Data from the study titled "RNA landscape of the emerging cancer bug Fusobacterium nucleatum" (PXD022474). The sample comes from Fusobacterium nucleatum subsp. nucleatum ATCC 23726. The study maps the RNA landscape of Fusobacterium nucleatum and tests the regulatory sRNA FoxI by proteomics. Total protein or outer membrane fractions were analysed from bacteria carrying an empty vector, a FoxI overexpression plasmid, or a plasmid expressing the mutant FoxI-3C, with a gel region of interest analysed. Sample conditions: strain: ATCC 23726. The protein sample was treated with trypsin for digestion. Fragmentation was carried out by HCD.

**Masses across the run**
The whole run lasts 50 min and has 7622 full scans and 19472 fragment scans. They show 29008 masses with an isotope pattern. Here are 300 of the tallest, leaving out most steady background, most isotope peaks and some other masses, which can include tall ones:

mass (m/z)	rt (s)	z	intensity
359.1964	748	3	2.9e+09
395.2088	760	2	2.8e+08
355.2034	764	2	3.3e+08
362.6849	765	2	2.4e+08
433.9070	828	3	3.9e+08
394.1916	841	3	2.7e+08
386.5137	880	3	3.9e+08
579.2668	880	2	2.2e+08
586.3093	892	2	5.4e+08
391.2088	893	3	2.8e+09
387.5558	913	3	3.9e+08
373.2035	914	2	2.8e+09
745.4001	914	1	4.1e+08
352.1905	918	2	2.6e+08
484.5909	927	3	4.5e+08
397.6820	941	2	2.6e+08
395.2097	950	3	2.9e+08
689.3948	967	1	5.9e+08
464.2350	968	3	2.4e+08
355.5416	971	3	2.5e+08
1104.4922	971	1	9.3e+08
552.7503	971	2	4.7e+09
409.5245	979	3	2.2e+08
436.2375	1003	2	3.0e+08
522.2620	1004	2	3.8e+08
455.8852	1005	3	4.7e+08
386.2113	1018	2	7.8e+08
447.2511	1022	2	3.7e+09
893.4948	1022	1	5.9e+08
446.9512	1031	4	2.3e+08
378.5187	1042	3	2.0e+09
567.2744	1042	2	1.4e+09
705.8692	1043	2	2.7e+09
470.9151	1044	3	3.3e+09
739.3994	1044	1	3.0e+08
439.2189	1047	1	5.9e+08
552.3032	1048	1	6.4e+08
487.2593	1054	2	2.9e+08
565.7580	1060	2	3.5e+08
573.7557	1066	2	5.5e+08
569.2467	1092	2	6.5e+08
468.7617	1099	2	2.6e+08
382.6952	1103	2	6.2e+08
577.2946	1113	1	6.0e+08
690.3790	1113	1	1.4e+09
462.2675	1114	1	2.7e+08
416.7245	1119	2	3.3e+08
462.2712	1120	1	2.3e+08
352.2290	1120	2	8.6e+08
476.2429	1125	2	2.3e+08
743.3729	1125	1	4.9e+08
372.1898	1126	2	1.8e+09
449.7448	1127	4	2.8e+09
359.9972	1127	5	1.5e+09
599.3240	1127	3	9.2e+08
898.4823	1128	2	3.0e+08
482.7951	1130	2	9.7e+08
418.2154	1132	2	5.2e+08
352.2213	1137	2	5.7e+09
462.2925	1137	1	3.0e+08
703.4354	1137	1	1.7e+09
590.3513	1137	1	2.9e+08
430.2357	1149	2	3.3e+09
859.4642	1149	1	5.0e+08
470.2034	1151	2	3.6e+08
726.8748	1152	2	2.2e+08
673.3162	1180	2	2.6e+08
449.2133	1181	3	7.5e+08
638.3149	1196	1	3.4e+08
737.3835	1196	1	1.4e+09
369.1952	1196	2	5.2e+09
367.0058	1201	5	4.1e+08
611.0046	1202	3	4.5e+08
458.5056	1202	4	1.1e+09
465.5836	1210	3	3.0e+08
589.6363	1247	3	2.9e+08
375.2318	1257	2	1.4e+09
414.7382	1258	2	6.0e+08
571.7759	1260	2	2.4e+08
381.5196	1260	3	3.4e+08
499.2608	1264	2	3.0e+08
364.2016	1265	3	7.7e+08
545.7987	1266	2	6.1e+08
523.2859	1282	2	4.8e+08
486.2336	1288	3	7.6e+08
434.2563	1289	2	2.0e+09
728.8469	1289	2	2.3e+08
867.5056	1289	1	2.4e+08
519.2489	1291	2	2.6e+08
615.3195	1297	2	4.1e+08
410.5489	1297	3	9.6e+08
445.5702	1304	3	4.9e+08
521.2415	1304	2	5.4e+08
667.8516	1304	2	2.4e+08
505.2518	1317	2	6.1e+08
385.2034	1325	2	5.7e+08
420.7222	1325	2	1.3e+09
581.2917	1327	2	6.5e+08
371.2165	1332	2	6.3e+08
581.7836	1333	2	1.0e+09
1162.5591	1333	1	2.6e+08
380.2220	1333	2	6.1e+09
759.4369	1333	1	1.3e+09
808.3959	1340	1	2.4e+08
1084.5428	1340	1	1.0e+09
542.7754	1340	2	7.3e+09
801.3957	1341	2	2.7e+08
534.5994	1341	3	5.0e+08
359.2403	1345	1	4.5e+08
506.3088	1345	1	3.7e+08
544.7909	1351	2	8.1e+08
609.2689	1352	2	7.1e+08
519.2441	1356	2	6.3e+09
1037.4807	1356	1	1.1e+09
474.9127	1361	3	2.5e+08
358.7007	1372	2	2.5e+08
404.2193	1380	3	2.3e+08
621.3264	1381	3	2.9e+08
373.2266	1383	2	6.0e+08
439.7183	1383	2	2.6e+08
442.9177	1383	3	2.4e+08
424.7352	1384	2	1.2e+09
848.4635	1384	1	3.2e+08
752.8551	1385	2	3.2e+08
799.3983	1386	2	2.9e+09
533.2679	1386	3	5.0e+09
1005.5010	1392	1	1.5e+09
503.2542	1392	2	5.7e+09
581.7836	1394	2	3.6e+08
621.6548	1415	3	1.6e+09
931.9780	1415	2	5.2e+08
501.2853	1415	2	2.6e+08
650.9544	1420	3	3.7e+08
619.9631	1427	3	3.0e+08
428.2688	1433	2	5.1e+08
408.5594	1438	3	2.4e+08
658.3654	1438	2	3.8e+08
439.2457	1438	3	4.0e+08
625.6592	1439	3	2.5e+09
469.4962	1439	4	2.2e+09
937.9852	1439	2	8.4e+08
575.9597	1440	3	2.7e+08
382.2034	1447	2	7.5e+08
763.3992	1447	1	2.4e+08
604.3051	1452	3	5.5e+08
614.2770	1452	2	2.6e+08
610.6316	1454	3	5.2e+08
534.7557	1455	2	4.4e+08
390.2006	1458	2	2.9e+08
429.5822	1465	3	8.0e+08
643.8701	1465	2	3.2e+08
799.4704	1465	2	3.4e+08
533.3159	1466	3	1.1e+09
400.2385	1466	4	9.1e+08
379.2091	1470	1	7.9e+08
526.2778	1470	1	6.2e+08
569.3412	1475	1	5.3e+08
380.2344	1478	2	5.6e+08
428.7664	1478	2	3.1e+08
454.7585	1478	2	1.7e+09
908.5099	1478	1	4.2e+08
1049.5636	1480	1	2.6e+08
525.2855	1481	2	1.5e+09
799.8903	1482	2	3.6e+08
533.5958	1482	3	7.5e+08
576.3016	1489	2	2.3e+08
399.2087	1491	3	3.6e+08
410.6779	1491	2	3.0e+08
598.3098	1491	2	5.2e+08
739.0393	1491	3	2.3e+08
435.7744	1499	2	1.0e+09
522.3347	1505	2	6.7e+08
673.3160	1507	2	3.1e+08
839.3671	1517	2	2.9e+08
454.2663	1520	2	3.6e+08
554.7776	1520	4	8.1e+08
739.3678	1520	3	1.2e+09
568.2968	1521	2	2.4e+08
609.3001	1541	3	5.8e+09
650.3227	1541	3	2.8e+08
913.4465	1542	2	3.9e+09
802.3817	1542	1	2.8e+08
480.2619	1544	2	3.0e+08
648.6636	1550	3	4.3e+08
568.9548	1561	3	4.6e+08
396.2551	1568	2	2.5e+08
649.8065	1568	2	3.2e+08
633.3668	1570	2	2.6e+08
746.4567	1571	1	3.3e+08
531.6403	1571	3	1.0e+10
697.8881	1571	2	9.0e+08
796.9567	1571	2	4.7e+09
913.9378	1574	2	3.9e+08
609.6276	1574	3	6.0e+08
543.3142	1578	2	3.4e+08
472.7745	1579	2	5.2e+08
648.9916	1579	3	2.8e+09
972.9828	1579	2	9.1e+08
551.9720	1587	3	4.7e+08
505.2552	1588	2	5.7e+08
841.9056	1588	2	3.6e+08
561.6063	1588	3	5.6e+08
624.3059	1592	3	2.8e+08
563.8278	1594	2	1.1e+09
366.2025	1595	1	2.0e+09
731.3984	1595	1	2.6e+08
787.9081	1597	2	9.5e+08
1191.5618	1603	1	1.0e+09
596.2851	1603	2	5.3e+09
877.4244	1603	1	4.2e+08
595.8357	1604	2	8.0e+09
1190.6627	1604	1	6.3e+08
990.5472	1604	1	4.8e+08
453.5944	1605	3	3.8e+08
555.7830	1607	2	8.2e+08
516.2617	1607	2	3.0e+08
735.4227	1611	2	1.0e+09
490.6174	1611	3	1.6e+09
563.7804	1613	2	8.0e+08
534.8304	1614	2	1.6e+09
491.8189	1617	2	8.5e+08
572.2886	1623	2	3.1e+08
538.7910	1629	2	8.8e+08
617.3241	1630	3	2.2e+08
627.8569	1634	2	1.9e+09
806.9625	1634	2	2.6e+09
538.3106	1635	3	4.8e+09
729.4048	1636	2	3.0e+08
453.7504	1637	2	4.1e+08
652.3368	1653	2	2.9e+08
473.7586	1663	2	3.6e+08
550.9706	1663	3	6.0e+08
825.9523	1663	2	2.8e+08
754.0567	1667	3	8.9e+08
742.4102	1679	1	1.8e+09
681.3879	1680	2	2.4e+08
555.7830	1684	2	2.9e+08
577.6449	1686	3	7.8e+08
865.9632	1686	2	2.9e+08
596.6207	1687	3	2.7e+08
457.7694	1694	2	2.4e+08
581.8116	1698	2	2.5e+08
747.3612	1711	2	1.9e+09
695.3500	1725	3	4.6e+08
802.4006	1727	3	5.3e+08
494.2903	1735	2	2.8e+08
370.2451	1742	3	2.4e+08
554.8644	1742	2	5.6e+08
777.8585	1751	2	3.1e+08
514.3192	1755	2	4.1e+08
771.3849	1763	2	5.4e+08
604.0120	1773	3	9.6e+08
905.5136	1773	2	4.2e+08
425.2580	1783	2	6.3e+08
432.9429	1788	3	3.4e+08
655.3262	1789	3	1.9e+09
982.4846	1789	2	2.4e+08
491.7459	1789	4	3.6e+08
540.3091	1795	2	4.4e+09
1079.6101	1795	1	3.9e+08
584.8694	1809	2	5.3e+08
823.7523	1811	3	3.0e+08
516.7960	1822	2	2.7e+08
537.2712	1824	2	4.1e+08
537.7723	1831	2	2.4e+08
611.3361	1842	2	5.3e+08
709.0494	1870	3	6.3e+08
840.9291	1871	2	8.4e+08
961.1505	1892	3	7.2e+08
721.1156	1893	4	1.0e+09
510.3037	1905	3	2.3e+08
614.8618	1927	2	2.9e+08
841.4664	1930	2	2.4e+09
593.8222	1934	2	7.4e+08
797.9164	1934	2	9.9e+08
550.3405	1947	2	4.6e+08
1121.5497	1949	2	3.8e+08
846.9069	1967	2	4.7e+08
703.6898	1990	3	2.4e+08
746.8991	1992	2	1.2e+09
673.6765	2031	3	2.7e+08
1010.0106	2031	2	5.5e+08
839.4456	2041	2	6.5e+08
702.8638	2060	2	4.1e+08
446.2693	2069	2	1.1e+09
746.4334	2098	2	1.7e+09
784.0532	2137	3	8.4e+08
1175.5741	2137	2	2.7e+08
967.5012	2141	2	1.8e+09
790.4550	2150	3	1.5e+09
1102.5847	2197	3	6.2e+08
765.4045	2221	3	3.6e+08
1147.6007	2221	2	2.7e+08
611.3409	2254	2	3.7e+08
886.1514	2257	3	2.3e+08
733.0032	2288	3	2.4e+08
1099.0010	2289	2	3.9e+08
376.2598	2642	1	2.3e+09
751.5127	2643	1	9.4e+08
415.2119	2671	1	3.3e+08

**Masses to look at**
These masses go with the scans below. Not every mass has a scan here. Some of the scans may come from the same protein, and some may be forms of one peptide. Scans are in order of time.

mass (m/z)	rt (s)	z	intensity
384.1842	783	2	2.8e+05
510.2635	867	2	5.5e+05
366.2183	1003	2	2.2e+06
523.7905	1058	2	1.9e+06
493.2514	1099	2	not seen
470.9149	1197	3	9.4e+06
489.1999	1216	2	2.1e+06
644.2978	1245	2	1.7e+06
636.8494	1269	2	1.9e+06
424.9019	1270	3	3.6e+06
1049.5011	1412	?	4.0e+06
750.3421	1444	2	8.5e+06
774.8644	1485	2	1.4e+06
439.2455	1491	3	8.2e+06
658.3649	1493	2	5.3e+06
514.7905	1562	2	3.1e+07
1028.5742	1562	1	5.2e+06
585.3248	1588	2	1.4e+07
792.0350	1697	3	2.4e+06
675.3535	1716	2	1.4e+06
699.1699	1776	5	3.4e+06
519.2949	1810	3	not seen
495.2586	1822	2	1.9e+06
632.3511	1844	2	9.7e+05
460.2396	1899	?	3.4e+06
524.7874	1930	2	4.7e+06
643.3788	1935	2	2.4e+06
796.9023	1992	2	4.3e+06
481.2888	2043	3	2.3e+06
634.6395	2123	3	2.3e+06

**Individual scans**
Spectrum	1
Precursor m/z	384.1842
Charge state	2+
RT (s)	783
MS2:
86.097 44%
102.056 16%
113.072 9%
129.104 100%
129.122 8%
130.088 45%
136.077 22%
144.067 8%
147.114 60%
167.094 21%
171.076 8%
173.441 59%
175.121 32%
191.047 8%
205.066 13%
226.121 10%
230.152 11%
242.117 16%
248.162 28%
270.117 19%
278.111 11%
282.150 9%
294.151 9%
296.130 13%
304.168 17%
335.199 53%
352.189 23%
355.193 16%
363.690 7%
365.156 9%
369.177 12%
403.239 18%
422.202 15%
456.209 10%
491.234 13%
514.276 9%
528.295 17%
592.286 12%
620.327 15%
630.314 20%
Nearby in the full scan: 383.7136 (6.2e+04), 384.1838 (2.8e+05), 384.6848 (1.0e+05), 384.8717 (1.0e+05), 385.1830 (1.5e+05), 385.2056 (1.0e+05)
Labelled peaks: 147.11 -> y1, 248.16 -> y2, 335.20 -> y3, 620.33 -> y6, 205.07 -> b2, 129.10 -> y1-18, 130.09 -> y1-17, 230.15 -> y2-18, 352.19 -> precursor-64^2, 102.06 -> imm(E)
Top candidate: M[Oxidation]GEVSTK [fairly high]

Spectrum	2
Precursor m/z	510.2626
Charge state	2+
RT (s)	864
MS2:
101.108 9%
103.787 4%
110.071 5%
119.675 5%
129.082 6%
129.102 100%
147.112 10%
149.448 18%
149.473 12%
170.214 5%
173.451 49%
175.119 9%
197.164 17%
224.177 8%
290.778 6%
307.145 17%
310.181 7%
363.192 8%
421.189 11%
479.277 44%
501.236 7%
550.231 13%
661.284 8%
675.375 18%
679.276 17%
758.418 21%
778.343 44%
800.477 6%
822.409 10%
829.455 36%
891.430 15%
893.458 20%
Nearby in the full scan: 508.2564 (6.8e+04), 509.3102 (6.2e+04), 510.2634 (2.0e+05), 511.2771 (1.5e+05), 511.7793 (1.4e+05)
Labelled peaks: 147.11 -> y1, 307.15 -> y2, 421.19 -> y3, 550.23 -> y4, 679.28 -> y5, 778.34 -> y6, 891.43 -> y7, 129.10 -> y1-18, 224.18 -> b2-18, 101.11 -> a1
Top candidate: KIVEENC[Carbamidomethyl]K [high]

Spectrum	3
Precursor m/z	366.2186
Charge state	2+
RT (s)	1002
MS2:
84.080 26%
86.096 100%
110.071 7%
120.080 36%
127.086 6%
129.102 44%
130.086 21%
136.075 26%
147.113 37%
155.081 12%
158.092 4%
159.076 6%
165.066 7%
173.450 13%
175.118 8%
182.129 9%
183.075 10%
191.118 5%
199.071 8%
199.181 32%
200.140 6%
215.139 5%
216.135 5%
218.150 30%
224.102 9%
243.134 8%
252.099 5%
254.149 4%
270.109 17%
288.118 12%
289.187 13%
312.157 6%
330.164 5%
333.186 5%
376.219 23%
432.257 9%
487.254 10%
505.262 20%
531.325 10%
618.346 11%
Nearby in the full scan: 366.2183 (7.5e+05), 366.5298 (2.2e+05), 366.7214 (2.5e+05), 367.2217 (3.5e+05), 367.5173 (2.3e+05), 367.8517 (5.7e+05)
Labelled peaks: 147.11 -> y1, 218.15 -> y2, 289.19 -> y3, 376.22 -> y4, 505.26 -> y5, 618.35 -> y6, 129.10 -> y1-18, 130.09 -> y1-17, 200.14 -> y2-18, 487.25 -> y5-18, 199.18 -> a2, 159.08 -> internal SA, 215.14 -> internal IE-28, 243.13 -> internal IE, 270.11 -> internal ESA-18, 288.12 -> internal ESA, 312.16 -> internal IES-18, 330.16 -> internal IES, 84.08 -> imm(K-17), 86.10 -> imm(L/I)
Top candidate: IIESAAK [high]

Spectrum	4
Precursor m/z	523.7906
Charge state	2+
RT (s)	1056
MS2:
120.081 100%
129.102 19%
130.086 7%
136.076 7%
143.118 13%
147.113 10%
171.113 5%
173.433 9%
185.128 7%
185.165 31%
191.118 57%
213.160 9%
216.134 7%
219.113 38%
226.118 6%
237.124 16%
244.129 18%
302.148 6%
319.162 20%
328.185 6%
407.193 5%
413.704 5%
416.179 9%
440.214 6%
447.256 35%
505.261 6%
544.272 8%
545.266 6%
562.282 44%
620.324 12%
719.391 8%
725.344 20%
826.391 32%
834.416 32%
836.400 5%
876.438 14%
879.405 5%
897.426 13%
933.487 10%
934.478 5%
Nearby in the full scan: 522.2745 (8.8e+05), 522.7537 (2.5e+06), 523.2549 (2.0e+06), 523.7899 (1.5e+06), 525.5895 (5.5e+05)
Labelled peaks: 147.11 -> y1, 620.32 -> y5, 719.39 -> y6, 834.42 -> y7, 933.49 -> y8, 213.16 -> b2, 328.19 -> b3, 129.10 -> y1-18, 130.09 -> y1-17, 302.15 -> y5-17^2, 185.17 -> a2
Top candidate: IVDVSKEEK [high]

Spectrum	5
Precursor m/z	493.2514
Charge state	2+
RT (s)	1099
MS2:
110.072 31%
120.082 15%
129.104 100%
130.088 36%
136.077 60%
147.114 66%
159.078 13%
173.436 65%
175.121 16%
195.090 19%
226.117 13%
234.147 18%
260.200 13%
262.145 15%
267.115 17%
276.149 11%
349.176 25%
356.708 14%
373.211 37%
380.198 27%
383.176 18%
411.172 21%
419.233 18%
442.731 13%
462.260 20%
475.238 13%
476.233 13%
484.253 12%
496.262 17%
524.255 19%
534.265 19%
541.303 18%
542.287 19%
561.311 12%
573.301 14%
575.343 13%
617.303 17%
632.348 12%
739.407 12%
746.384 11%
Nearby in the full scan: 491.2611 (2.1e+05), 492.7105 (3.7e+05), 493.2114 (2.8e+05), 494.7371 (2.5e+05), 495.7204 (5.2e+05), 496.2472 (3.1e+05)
Labelled peaks: 147.11 -> y1, 262.15 -> y2, 349.18 -> y3, 462.26 -> y4, 575.34 -> y5, 356.71 -> y6^2, 442.73 -> y8^2, 159.08 -> b2, 411.17 -> b4, 524.26 -> b5, 129.10 -> y1-18, 130.09 -> y1-17, 484.25 -> precursor-18^2, 110.07 -> imm(H)
Top candidate: TGDHILSDK [high]

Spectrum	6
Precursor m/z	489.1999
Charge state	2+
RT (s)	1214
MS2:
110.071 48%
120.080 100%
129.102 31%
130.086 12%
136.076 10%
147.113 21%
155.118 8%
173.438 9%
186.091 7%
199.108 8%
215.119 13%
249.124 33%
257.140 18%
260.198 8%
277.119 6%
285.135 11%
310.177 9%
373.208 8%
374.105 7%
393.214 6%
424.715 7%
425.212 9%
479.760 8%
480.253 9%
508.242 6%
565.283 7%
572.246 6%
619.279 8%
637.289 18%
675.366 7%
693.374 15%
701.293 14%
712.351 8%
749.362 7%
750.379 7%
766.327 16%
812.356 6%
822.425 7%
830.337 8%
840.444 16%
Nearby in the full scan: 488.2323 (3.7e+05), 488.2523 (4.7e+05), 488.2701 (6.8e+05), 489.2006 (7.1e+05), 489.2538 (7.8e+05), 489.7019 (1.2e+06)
Labelled peaks: 147.11 -> y1, 310.18 -> y2, 572.25 -> y4, 701.29 -> y5, 830.34 -> y6, 277.12 -> b2, 129.10 -> y1-18, 130.09 -> y1-17, 393.21 -> y3-64, 508.24 -> y4-64, 637.29 -> y5-64, 766.33 -> y6-64, 249.12 -> a2, 120.08 -> imm(F), 136.08 -> imm(Y)
Top candidate: FEEDM[Oxidation]YK [high]

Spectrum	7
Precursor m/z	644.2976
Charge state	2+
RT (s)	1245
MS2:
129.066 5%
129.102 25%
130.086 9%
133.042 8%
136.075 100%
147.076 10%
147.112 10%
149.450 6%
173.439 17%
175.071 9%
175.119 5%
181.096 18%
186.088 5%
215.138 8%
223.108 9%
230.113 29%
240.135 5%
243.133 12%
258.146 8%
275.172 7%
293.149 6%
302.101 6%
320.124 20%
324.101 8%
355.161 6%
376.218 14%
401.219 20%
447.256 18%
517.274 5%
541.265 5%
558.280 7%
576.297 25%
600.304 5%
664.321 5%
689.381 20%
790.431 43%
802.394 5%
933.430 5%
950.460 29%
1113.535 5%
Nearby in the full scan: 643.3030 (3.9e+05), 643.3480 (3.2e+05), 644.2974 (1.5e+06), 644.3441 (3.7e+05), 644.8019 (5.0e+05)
Labelled peaks: 147.11 -> y1, 275.17 -> y2, 376.22 -> y3, 447.26 -> y4, 576.30 -> y5, 689.38 -> y6, 790.43 -> y7, 950.46 -> y8, 175.07 -> b2, 129.10 -> y1-18, 130.09 -> y1-17, 258.15 -> y2-17, 933.43 -> y8-17, 320.12 -> b3-18, 147.08 -> a2, 215.14 -> internal TI, 230.11 -> internal TQ, 243.13 -> internal IE, 324.10 -> internal YC[Carbamidomethyl], 133.04 -> imm(C(cam)), 136.08 -> imm(Y)
Top candidate: SSYC[Carbamidomethyl]TIEATQK [high]

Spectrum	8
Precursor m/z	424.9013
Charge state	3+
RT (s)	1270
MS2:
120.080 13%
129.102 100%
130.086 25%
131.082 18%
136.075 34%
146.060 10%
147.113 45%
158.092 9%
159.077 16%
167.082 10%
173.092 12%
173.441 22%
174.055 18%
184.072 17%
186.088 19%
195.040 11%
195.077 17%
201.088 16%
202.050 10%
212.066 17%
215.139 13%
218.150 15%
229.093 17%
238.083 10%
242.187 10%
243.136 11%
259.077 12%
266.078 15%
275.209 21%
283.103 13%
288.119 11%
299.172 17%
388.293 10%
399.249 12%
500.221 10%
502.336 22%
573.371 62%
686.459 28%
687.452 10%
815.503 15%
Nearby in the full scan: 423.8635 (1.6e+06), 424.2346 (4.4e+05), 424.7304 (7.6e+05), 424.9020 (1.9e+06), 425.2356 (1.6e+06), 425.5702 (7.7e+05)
Labelled peaks: 147.11 -> y1, 275.21 -> y2, 388.29 -> y3, 502.34 -> y4, 573.37 -> y5, 686.46 -> y6, 815.50 -> y7, 229.09 -> b2, 129.10 -> y1-18, 130.09 -> y1-17, 399.25 -> y7-18^2, 212.07 -> b2-17, 283.10 -> b3-17, 288.12 -> internal SAE, 299.17 -> internal IAN
Top candidate: NNASAEIANLKK [high]

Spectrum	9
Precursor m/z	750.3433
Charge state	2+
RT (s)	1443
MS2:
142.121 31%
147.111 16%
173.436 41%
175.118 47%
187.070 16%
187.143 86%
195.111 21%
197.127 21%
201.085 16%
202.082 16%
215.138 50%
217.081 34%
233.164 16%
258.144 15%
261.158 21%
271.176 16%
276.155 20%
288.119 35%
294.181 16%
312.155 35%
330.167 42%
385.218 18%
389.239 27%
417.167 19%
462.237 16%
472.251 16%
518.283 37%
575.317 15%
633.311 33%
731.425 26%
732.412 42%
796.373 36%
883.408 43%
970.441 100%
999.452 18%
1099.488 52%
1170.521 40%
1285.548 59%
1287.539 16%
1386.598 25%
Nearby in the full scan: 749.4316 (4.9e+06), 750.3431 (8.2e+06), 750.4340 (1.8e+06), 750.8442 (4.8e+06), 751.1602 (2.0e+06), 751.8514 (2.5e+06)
Labelled peaks: 147.11 -> y1, 276.16 -> y2, 389.24 -> y3, 518.28 -> y4, 633.31 -> y5, 796.37 -> y6, 883.41 -> y7, 970.44 -> y8, 1099.49 -> y9, 1170.52 -> y10, 1285.55 -> y11, 1386.60 -> y12, 215.14 -> b2, 330.17 -> b3, 258.14 -> y2-18, 197.13 -> b2-18, 312.16 -> b3-18, 187.14 -> a2, 187.07 -> internal DA, 201.09 -> internal AE, 217.08 -> internal TD, 288.12 -> internal TDA
Top candidate: ITDAESSYDELEK [high]

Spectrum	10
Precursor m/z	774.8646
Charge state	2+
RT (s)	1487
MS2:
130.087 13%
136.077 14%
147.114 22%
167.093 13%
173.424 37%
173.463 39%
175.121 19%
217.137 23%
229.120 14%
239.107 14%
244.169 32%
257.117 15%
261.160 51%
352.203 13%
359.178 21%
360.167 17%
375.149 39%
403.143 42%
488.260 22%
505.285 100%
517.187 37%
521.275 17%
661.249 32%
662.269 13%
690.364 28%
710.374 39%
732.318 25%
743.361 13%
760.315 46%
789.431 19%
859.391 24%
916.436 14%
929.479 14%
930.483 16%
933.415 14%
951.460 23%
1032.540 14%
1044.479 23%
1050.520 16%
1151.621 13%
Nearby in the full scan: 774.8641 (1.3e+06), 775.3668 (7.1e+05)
Labelled peaks: no assignments
Top candidate: no confident match

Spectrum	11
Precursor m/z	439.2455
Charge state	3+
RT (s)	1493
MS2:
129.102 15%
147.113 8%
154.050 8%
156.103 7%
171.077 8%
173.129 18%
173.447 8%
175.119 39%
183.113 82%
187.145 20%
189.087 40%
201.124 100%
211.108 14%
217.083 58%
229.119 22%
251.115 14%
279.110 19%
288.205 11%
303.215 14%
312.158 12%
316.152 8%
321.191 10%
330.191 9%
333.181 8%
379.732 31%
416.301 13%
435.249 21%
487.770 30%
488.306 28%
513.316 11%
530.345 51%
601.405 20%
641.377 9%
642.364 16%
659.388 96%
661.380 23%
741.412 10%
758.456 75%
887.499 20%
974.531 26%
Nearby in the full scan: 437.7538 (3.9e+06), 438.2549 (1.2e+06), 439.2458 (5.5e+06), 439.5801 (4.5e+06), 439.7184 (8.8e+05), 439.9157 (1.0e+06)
Labelled peaks: 175.12 -> y1, 303.22 -> y2, 416.30 -> y3, 530.35 -> y4, 659.39 -> y5, 758.46 -> y6, 379.73 -> y6^2, 887.50 -> y7, 974.53 -> y8, 487.77 -> y8^2, 229.12 -> b2, 513.32 -> y4-17, 641.38 -> y5-18, 642.36 -> y5-17, 321.19 -> y5-18^2, 435.25 -> y7-18^2, 211.11 -> b2-18, 201.12 -> a2, 189.09 -> internal SE-28, 217.08 -> internal SE, 316.15 -> internal SEV
Top candidate: EVLSEVENLKR [high]

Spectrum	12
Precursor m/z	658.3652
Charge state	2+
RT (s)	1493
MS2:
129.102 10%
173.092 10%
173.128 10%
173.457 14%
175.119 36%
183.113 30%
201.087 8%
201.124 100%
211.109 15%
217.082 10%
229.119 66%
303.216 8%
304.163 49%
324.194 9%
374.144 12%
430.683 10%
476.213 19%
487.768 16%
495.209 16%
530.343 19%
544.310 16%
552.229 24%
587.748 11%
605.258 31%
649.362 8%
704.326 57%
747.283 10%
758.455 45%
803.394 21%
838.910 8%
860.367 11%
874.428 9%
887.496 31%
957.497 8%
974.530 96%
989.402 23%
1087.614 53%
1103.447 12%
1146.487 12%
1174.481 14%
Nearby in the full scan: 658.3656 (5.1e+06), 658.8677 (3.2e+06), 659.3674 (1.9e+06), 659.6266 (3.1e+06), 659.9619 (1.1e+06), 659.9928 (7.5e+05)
The same neutral mass as scan 11, at another charge and at about the same time. The peaks in common include that scan's b2, y1, y2, y4, y6, y7, y8 and y8^2.
Labelled peaks: 175.12 -> y1, 303.22 -> y2, 530.34 -> y4, 758.46 -> y6, 887.50 -> y7, 974.53 -> y8, 487.77 -> y8^2, 1087.61 -> y9, 544.31 -> y9^2, 229.12 -> b2, 957.50 -> y8-17, 211.11 -> b2-18, 324.19 -> b3-18, 201.12 -> a2, 649.36 -> precursor-18^2, 217.08 -> internal SE
Top candidate: EVLSEVENLKR [high]

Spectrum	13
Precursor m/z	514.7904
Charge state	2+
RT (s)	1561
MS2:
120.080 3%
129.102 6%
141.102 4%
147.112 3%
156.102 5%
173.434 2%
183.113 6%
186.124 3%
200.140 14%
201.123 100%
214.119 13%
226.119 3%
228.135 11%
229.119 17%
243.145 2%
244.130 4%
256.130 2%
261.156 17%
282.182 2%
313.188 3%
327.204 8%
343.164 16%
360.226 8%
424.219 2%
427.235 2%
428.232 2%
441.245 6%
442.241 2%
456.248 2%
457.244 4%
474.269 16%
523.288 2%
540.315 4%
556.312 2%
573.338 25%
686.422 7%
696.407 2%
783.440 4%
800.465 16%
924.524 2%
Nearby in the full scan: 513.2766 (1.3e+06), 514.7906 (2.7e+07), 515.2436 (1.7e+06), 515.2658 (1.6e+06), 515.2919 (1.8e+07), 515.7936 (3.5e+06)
Labelled peaks: 147.11 -> y1, 261.16 -> y2, 360.23 -> y3, 474.27 -> y4, 573.34 -> y5, 686.42 -> y6, 800.47 -> y7, 229.12 -> b2, 343.16 -> b3, 456.25 -> b4, 129.10 -> y1-18, 243.15 -> y2-18, 244.13 -> y2-17, 457.24 -> y4-17, 556.31 -> y5-17, 783.44 -> y7-17, 201.12 -> a2, 186.12 -> internal VN-28, 200.14 -> internal IN-28, 214.12 -> internal VN, 228.14 -> internal IN, 313.19 -> internal VNV, 327.20 -> internal NIV, 441.25 -> internal NIVN
Top candidate: DINIVNVNK [high]

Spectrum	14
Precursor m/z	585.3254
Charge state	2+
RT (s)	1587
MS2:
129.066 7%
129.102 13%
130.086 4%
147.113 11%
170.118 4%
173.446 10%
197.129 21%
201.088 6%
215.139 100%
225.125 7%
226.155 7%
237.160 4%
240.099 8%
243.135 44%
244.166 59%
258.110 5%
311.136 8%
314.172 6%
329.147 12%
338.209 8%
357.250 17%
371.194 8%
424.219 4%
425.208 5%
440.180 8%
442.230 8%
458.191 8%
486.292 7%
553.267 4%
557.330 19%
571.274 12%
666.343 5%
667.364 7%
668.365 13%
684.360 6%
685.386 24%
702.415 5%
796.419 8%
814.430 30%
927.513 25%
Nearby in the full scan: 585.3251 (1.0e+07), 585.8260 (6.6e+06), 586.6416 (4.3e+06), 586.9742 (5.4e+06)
Labelled peaks: 147.11 -> y1, 244.17 -> y2, 357.25 -> y3, 486.29 -> y4, 557.33 -> y5, 685.39 -> y6, 814.43 -> y7, 927.51 -> y8, 243.14 -> b2, 684.36 -> b6, 129.10 -> y1-18, 130.09 -> y1-17, 226.16 -> y2-18, 668.37 -> y6-17, 796.42 -> y7-18, 225.13 -> b2-18, 338.21 -> b3-18, 666.34 -> b6-18, 215.14 -> a2, 201.09 -> internal AE, 240.10 -> internal EQ-18, 258.11 -> internal EQ, 311.14 -> internal EQA-18, 314.17 -> internal AEL, 329.15 -> internal EQA, 371.19 -> internal LEQ, 442.23 -> internal LEQA, 458.19 -> internal EQAE
Top candidate: EILEQAELPK [high]

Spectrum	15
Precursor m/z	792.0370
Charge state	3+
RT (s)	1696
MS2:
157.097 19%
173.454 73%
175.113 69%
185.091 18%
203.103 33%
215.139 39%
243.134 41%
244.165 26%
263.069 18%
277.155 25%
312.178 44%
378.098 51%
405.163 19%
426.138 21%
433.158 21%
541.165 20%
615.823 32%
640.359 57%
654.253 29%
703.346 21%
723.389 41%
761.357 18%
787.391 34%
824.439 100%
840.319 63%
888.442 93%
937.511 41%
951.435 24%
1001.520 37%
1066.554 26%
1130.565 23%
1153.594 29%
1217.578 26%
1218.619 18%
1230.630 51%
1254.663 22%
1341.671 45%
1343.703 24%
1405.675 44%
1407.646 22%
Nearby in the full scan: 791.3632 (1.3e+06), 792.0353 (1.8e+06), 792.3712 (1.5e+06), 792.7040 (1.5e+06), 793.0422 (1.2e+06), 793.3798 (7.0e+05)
Labelled peaks: 312.18 -> y2, 640.36 -> y5, 787.39 -> y6, 888.44 -> y7, 1001.52 -> y8, 1130.57 -> y9, 1405.68 -> y12, 703.35 -> y12^2, 203.10 -> b2, 433.16 -> b4, 723.39 -> y6-64, 824.44 -> y7-64, 1153.59 -> y10-64, 185.09 -> b2-18, 405.16 -> a4, 378.10 -> internal DDM[Oxidation], 541.17 -> internal DDM[Oxidation]Y
Top candidate: TTDDM[Oxidation]YLISTSEITM[Oxidation]TNIHR [high]

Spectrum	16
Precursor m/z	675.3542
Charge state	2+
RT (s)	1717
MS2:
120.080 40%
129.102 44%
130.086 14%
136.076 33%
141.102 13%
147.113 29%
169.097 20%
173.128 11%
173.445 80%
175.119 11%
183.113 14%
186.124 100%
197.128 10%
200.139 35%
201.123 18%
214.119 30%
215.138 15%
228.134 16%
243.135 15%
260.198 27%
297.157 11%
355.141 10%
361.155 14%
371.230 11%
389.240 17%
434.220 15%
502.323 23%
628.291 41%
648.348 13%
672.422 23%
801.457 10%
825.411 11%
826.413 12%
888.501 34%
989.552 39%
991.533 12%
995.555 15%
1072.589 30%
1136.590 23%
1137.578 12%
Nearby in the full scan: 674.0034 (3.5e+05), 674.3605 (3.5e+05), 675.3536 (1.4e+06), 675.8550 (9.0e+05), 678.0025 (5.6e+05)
Labelled peaks: 147.11 -> y1, 260.20 -> y2, 389.24 -> y3, 502.32 -> y4, 672.42 -> y6, 888.50 -> y8, 989.55 -> y9, 1136.59 -> y10, 214.12 -> b2, 361.16 -> b3, 129.10 -> y1-18, 130.09 -> y1-17, 371.23 -> y3-18, 1072.59 -> y10-64, 297.16 -> b3-64, 186.12 -> a2, 215.14 -> internal LE-28, 243.14 -> internal LE
Top candidate: NVM[Oxidation]TSEGILELK [high]

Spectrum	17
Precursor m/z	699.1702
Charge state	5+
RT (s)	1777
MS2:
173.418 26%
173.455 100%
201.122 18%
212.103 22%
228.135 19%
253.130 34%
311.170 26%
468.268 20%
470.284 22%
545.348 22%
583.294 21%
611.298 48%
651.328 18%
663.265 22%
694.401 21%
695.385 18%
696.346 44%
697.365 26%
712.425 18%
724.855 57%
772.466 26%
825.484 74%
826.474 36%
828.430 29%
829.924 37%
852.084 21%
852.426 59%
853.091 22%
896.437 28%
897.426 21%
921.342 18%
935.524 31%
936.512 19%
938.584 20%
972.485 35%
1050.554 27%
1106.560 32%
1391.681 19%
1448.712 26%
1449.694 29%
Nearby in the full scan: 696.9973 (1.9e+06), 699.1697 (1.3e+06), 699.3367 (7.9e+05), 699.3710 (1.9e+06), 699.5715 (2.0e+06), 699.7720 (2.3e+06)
Labelled peaks: 545.35 -> y4, 772.47 -> y6, 935.52 -> y7, 468.27 -> y7^2, 1050.55 -> y8, 1391.68 -> y11, 696.35 -> y11^2, 1448.71 -> y12, 724.86 -> y12^2, 829.92 -> y14^2, 972.49 -> y17^2, 852.08 -> y22^3, 825.48 -> b7, 938.58 -> b8, 853.09 -> b23^3, 694.40 -> b6-17, 212.10 -> internal PN, 228.14 -> internal LN, 311.17 -> internal PNV, 611.30 -> internal PNVYH
Top candidate: IKDIQLNIPNVYHPSTPIGPDEDYNLEIRK [fairly high]

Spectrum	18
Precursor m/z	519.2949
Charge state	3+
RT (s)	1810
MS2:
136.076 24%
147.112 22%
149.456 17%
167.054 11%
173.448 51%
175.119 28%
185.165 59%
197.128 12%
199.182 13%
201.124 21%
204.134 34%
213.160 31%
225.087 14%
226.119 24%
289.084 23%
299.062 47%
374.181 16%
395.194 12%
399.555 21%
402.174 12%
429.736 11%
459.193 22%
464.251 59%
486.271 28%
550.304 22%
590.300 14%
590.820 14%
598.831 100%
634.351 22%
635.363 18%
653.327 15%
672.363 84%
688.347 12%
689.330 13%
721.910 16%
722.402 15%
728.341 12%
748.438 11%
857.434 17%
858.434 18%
Labelled peaks: 175.12 -> y1, 688.35 -> y5, 429.74 -> y7^2, 486.27 -> y8^2, 550.30 -> y9^2, 598.83 -> y10^2, 399.56 -> y10^3, 672.36 -> y11^2, 721.91 -> y12^2, 213.16 -> b2, 728.34 -> y6-17, 185.17 -> a2
Top candidate: IVFPQILGENNRR [high]

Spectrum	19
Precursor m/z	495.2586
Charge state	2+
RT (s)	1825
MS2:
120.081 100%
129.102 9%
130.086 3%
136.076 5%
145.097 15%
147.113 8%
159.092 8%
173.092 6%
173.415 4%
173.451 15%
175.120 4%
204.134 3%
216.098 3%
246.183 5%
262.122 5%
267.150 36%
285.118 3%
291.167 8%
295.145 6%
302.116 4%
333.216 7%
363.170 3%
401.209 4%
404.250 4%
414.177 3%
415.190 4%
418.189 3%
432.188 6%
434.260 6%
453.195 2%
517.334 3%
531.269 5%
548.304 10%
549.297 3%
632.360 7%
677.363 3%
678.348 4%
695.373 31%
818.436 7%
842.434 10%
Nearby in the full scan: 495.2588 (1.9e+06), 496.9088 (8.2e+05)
Labelled peaks: 147.11 -> y1, 246.18 -> y2, 333.22 -> y3, 434.26 -> y4, 548.30 -> y5, 695.37 -> y6, 842.43 -> y7, 295.15 -> b2, 129.10 -> y1-18, 130.09 -> y1-17, 677.36 -> y6-18, 678.35 -> y6-17, 267.15 -> a2, 216.10 -> internal NT, 120.08 -> imm(F)
Top candidate: FFFNTSVK [high]

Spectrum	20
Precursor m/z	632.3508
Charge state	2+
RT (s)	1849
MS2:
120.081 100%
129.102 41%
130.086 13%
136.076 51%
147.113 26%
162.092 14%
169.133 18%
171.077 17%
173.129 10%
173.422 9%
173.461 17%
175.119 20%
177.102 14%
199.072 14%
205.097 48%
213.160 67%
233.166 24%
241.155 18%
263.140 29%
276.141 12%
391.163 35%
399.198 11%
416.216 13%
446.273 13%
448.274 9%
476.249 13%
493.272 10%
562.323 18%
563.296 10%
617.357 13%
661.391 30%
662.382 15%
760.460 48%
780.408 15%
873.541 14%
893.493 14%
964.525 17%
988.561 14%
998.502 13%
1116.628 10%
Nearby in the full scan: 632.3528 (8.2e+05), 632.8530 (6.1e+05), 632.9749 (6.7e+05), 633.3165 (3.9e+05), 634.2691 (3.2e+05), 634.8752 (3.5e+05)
Labelled peaks: 147.11 -> y1, 448.27 -> y4, 562.32 -> y5, 661.39 -> y6, 760.46 -> y7, 873.54 -> y8, 988.56 -> y9, 1116.63 -> y11, 205.10 -> b2, 391.16 -> b4, 129.10 -> y1-18, 130.09 -> y1-17, 177.10 -> a2, 213.16 -> internal IV, 416.22 -> internal NSLT, 120.08 -> imm(F)
Top candidate: FGADIVVNSLTK [high]

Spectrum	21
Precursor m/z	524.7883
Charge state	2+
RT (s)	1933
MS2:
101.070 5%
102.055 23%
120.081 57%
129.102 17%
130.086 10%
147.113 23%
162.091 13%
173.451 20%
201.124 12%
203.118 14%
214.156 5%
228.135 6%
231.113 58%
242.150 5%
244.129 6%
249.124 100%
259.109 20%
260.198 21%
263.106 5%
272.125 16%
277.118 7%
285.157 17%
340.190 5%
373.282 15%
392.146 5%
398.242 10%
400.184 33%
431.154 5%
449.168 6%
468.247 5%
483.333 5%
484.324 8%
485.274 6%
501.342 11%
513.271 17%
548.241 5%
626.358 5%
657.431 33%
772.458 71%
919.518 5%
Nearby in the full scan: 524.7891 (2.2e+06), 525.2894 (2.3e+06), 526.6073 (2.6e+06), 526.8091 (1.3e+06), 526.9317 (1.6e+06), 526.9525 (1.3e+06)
Labelled peaks: 147.11 -> y1, 260.20 -> y2, 373.28 -> y3, 501.34 -> y4, 657.43 -> y6, 772.46 -> y7, 919.52 -> y8, 277.12 -> b2, 392.15 -> b3, 449.17 -> b4, 548.24 -> b5, 129.10 -> y1-18, 130.09 -> y1-17, 483.33 -> y4-18, 259.11 -> b2-18, 431.15 -> b4-18, 102.06 -> a1, 249.12 -> a2, 214.16 -> internal QI-28, 228.14 -> internal VQ, 242.15 -> internal QI, 263.11 -> internal FD, 272.13 -> internal DGV, 285.16 -> internal GVQ, 398.24 -> internal GVQI, 400.18 -> internal DGVQ, 101.07 -> imm(Q), 120.08 -> imm(F)
Top candidate: [Acetyl]-SFDGVQILK [fairly high]

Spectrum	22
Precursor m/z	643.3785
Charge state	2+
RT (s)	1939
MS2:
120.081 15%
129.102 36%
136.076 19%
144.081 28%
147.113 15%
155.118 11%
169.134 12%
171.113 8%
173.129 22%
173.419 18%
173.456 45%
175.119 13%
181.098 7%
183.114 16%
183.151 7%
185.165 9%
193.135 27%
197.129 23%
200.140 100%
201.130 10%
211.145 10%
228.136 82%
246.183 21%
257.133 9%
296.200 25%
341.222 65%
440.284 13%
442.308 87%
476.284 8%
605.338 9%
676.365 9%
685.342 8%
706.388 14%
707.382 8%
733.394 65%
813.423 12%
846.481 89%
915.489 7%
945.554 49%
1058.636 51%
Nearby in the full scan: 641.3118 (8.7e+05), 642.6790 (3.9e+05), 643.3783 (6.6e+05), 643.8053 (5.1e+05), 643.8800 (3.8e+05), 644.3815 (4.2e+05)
Labelled peaks: 175.12 -> y1, 476.28 -> y4, 605.34 -> y5, 676.37 -> y6, 733.39 -> y7, 846.48 -> y8, 945.55 -> y9, 1058.64 -> y10, 228.14 -> b2, 341.22 -> b3, 440.28 -> b4, 200.14 -> a2, 171.11 -> internal IG
Top candidate: NILVIGAETLSR [high]

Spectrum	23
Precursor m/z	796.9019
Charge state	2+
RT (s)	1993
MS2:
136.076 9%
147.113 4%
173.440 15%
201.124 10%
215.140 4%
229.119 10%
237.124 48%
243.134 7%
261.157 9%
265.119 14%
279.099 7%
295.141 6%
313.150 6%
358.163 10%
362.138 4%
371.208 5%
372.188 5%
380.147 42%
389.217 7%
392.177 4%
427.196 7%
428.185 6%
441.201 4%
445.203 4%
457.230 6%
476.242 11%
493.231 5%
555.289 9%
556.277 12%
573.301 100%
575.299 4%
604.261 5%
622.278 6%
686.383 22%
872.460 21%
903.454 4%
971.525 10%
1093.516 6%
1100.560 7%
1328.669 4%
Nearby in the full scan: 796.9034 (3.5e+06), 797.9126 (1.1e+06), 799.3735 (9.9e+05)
Labelled peaks: 147.11 -> y1, 261.16 -> y2, 389.22 -> y3, 476.24 -> y4, 573.30 -> y5, 686.38 -> y6, 872.46 -> y7, 971.53 -> y8, 1100.56 -> y9, 1328.67 -> y11, 265.12 -> b2, 380.15 -> b3, 493.23 -> b4, 622.28 -> b5, 372.19 -> y3-17, 555.29 -> y5-18, 556.28 -> y5-17, 362.14 -> b3-18, 604.26 -> b5-18, 237.12 -> a2, 201.12 -> internal DL-28, 215.14 -> internal LE-28, 229.12 -> internal DL, 243.13 -> internal LE, 279.10 -> internal YD, 295.14 -> internal PSQ-18, 313.15 -> internal PSQ, 358.16 -> internal DLE, 427.20 -> internal PSQN, 457.23 -> internal DLEV, 136.08 -> imm(Y)
Top candidate: TYDLEVWLPSQNK [high]

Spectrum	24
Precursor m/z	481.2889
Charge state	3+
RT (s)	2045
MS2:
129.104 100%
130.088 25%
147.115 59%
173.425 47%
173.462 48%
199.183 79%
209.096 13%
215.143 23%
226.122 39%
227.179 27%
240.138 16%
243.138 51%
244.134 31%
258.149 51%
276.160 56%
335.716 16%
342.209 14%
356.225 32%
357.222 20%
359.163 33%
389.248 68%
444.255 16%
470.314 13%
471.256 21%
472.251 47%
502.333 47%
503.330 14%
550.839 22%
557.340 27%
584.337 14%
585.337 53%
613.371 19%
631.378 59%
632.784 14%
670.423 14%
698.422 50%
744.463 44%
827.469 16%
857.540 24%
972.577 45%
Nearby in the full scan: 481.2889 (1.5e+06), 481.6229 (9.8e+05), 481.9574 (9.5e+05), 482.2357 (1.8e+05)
Labelled peaks: 147.12 -> y1, 276.16 -> y2, 389.25 -> y3, 502.33 -> y4, 631.38 -> y5, 744.46 -> y6, 857.54 -> y7, 972.58 -> y8, 550.84 -> y9^2, 227.18 -> b2, 342.21 -> b3, 585.34 -> b5, 698.42 -> b6, 129.10 -> y1-18, 130.09 -> y1-17, 258.15 -> y2-18, 613.37 -> y5-18, 199.18 -> a2, 557.34 -> a5, 670.42 -> a6, 215.14 -> internal LE-28, 243.14 -> internal LE, 244.13 -> internal DK, 356.23 -> internal ILE, 357.22 -> internal LDK, 359.16 -> internal DKD, 471.26 -> internal DILE, 472.25 -> internal LDKD
Top candidate: ILDKDILEILEK [high]

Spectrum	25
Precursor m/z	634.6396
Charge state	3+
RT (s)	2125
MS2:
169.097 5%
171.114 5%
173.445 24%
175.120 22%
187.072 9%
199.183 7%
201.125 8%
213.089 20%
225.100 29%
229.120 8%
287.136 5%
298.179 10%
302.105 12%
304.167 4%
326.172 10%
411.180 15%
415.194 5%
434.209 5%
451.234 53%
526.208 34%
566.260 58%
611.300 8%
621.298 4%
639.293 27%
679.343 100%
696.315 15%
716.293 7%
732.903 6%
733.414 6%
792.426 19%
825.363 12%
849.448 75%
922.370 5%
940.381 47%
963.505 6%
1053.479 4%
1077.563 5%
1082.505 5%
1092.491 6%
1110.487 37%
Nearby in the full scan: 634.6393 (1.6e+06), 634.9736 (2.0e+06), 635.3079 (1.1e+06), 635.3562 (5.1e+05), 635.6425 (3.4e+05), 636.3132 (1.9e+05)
Labelled peaks: 175.12 -> y1, 304.17 -> y2, 451.23 -> y3, 566.26 -> y4, 679.34 -> y5, 792.43 -> y6, 849.45 -> y7, 1077.56 -> y9, 225.10 -> b2, 411.18 -> b3, 526.21 -> b4, 639.29 -> b5, 696.32 -> b6, 825.36 -> b7, 940.38 -> b8, 1053.48 -> b9, 1110.49 -> b10, 287.14 -> y2-17, 434.21 -> y3-17, 922.37 -> b8-18, 1092.49 -> b10-18, 611.30 -> a5, 171.11 -> internal IG, 187.07 -> internal GE, 201.13 -> internal DI-28, 229.12 -> internal DI
Top candidate: SHWDIGEDLGILDFER [high]

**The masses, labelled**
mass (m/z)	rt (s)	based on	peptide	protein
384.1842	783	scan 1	M[Oxidation]GEVSTK	serS
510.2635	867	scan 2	KIVEENC[Carbamidomethyl]K	dam
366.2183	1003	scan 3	IIESAAK	fabH
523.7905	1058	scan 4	IVDVSKEEK	Uncharacterized protein (D5REM6)
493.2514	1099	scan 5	TGDHILSDK	Cys/Met metabolism PLP-dependent enzyme (D5RFN7)
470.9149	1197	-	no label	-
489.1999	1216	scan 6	FEEDM[Oxidation]YK	serS
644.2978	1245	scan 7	SSYC[Carbamidomethyl]TIEATQK	dam
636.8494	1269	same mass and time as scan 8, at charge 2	NNASAEIANLKK	serS
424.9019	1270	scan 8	NNASAEIANLKK	serS
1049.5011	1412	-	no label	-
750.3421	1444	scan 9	ITDAESSYDELEK	serS
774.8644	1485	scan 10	no label	-
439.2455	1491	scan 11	EVLSEVENLKR	serS
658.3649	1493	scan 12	EVLSEVENLKR	serS
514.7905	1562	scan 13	DINIVNVNK	potA
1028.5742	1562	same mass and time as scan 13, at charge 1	DINIVNVNK	potA
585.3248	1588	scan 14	EILEQAELPK	serS
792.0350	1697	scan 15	TTDDM[Oxidation]YLISTSEITM[Oxidation]TNIHR	serS
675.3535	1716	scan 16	NVM[Oxidation]TSEGILELK	Pyridine nucleotide-disulfide oxidoreductase (D5RDR4)
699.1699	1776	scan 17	IKDIQLNIPNVYHPSTPIGPDEDYNLEIRK	serS
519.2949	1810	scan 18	IVFPQILGENNRR	Pyridine nucleotide-disulfide oxidoreductase (D5RDR4)
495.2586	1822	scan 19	FFFNTSVK	Pyridine nucleotide-disulfide oxidoreductase (D5RDR4)
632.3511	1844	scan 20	FGADIVVNSLTK	Cys/Met metabolism PLP-dependent enzyme (D5RFN7)
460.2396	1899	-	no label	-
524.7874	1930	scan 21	[Acetyl]-SFDGVQILK	potA
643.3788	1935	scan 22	NILVIGAETLSR	fabH
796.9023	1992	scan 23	TYDLEVWLPSQNK	serS
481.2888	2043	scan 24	ILDKDILEILEK	dam
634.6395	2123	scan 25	SHWDIGEDLGILDFER	serS

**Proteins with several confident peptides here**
- Scans 1, 6, 8, 9, 11, 12, 14, 15, 17, 23 and 25: 10 peptides of Serine--tRNA ligase (serS, Q8RH11). These scans cover residues 39-49, 52-63, 75-81, 96-125, 138-153, 213-239, 241-250, 287-299 and 332-344 of its 421 residues.
- Scans 2, 7 and 24: 3 peptides of Site-specific DNA-methyltransferase (adenine-specific) (dam, D5REZ5). These scans cover residues 50-57, 275-285 and 317-328 of its 670 residues.
- Scans 3 and 22: 2 peptides of Beta-ketoacyl-[acyl-carrier-protein] synthase III (fabH, Q8RGX7). These scans cover residues 134-145 and 259-265 of its 328 residues.
- Scans 5 and 20: 2 peptides of Cys/Met metabolism PLP-dependent enzyme (HMPREF0397_2022, D5RFN7). These scans cover residues 122-130 and 219-230 of its 419 residues.
- Scans 13 and 21: 2 peptides of Spermidine/putrescine import ATP-binding protein PotA (potA, Q8RI39). These scans cover residues 5-22 of its 376 residues.
- Scans 16, 18 and 19: 3 peptides of Pyridine nucleotide-disulfide oxidoreductase (HMPREF0397_1349, D5RDR4). These scans cover residues 161-172, 233-240 and 330-342 of its 459 residues.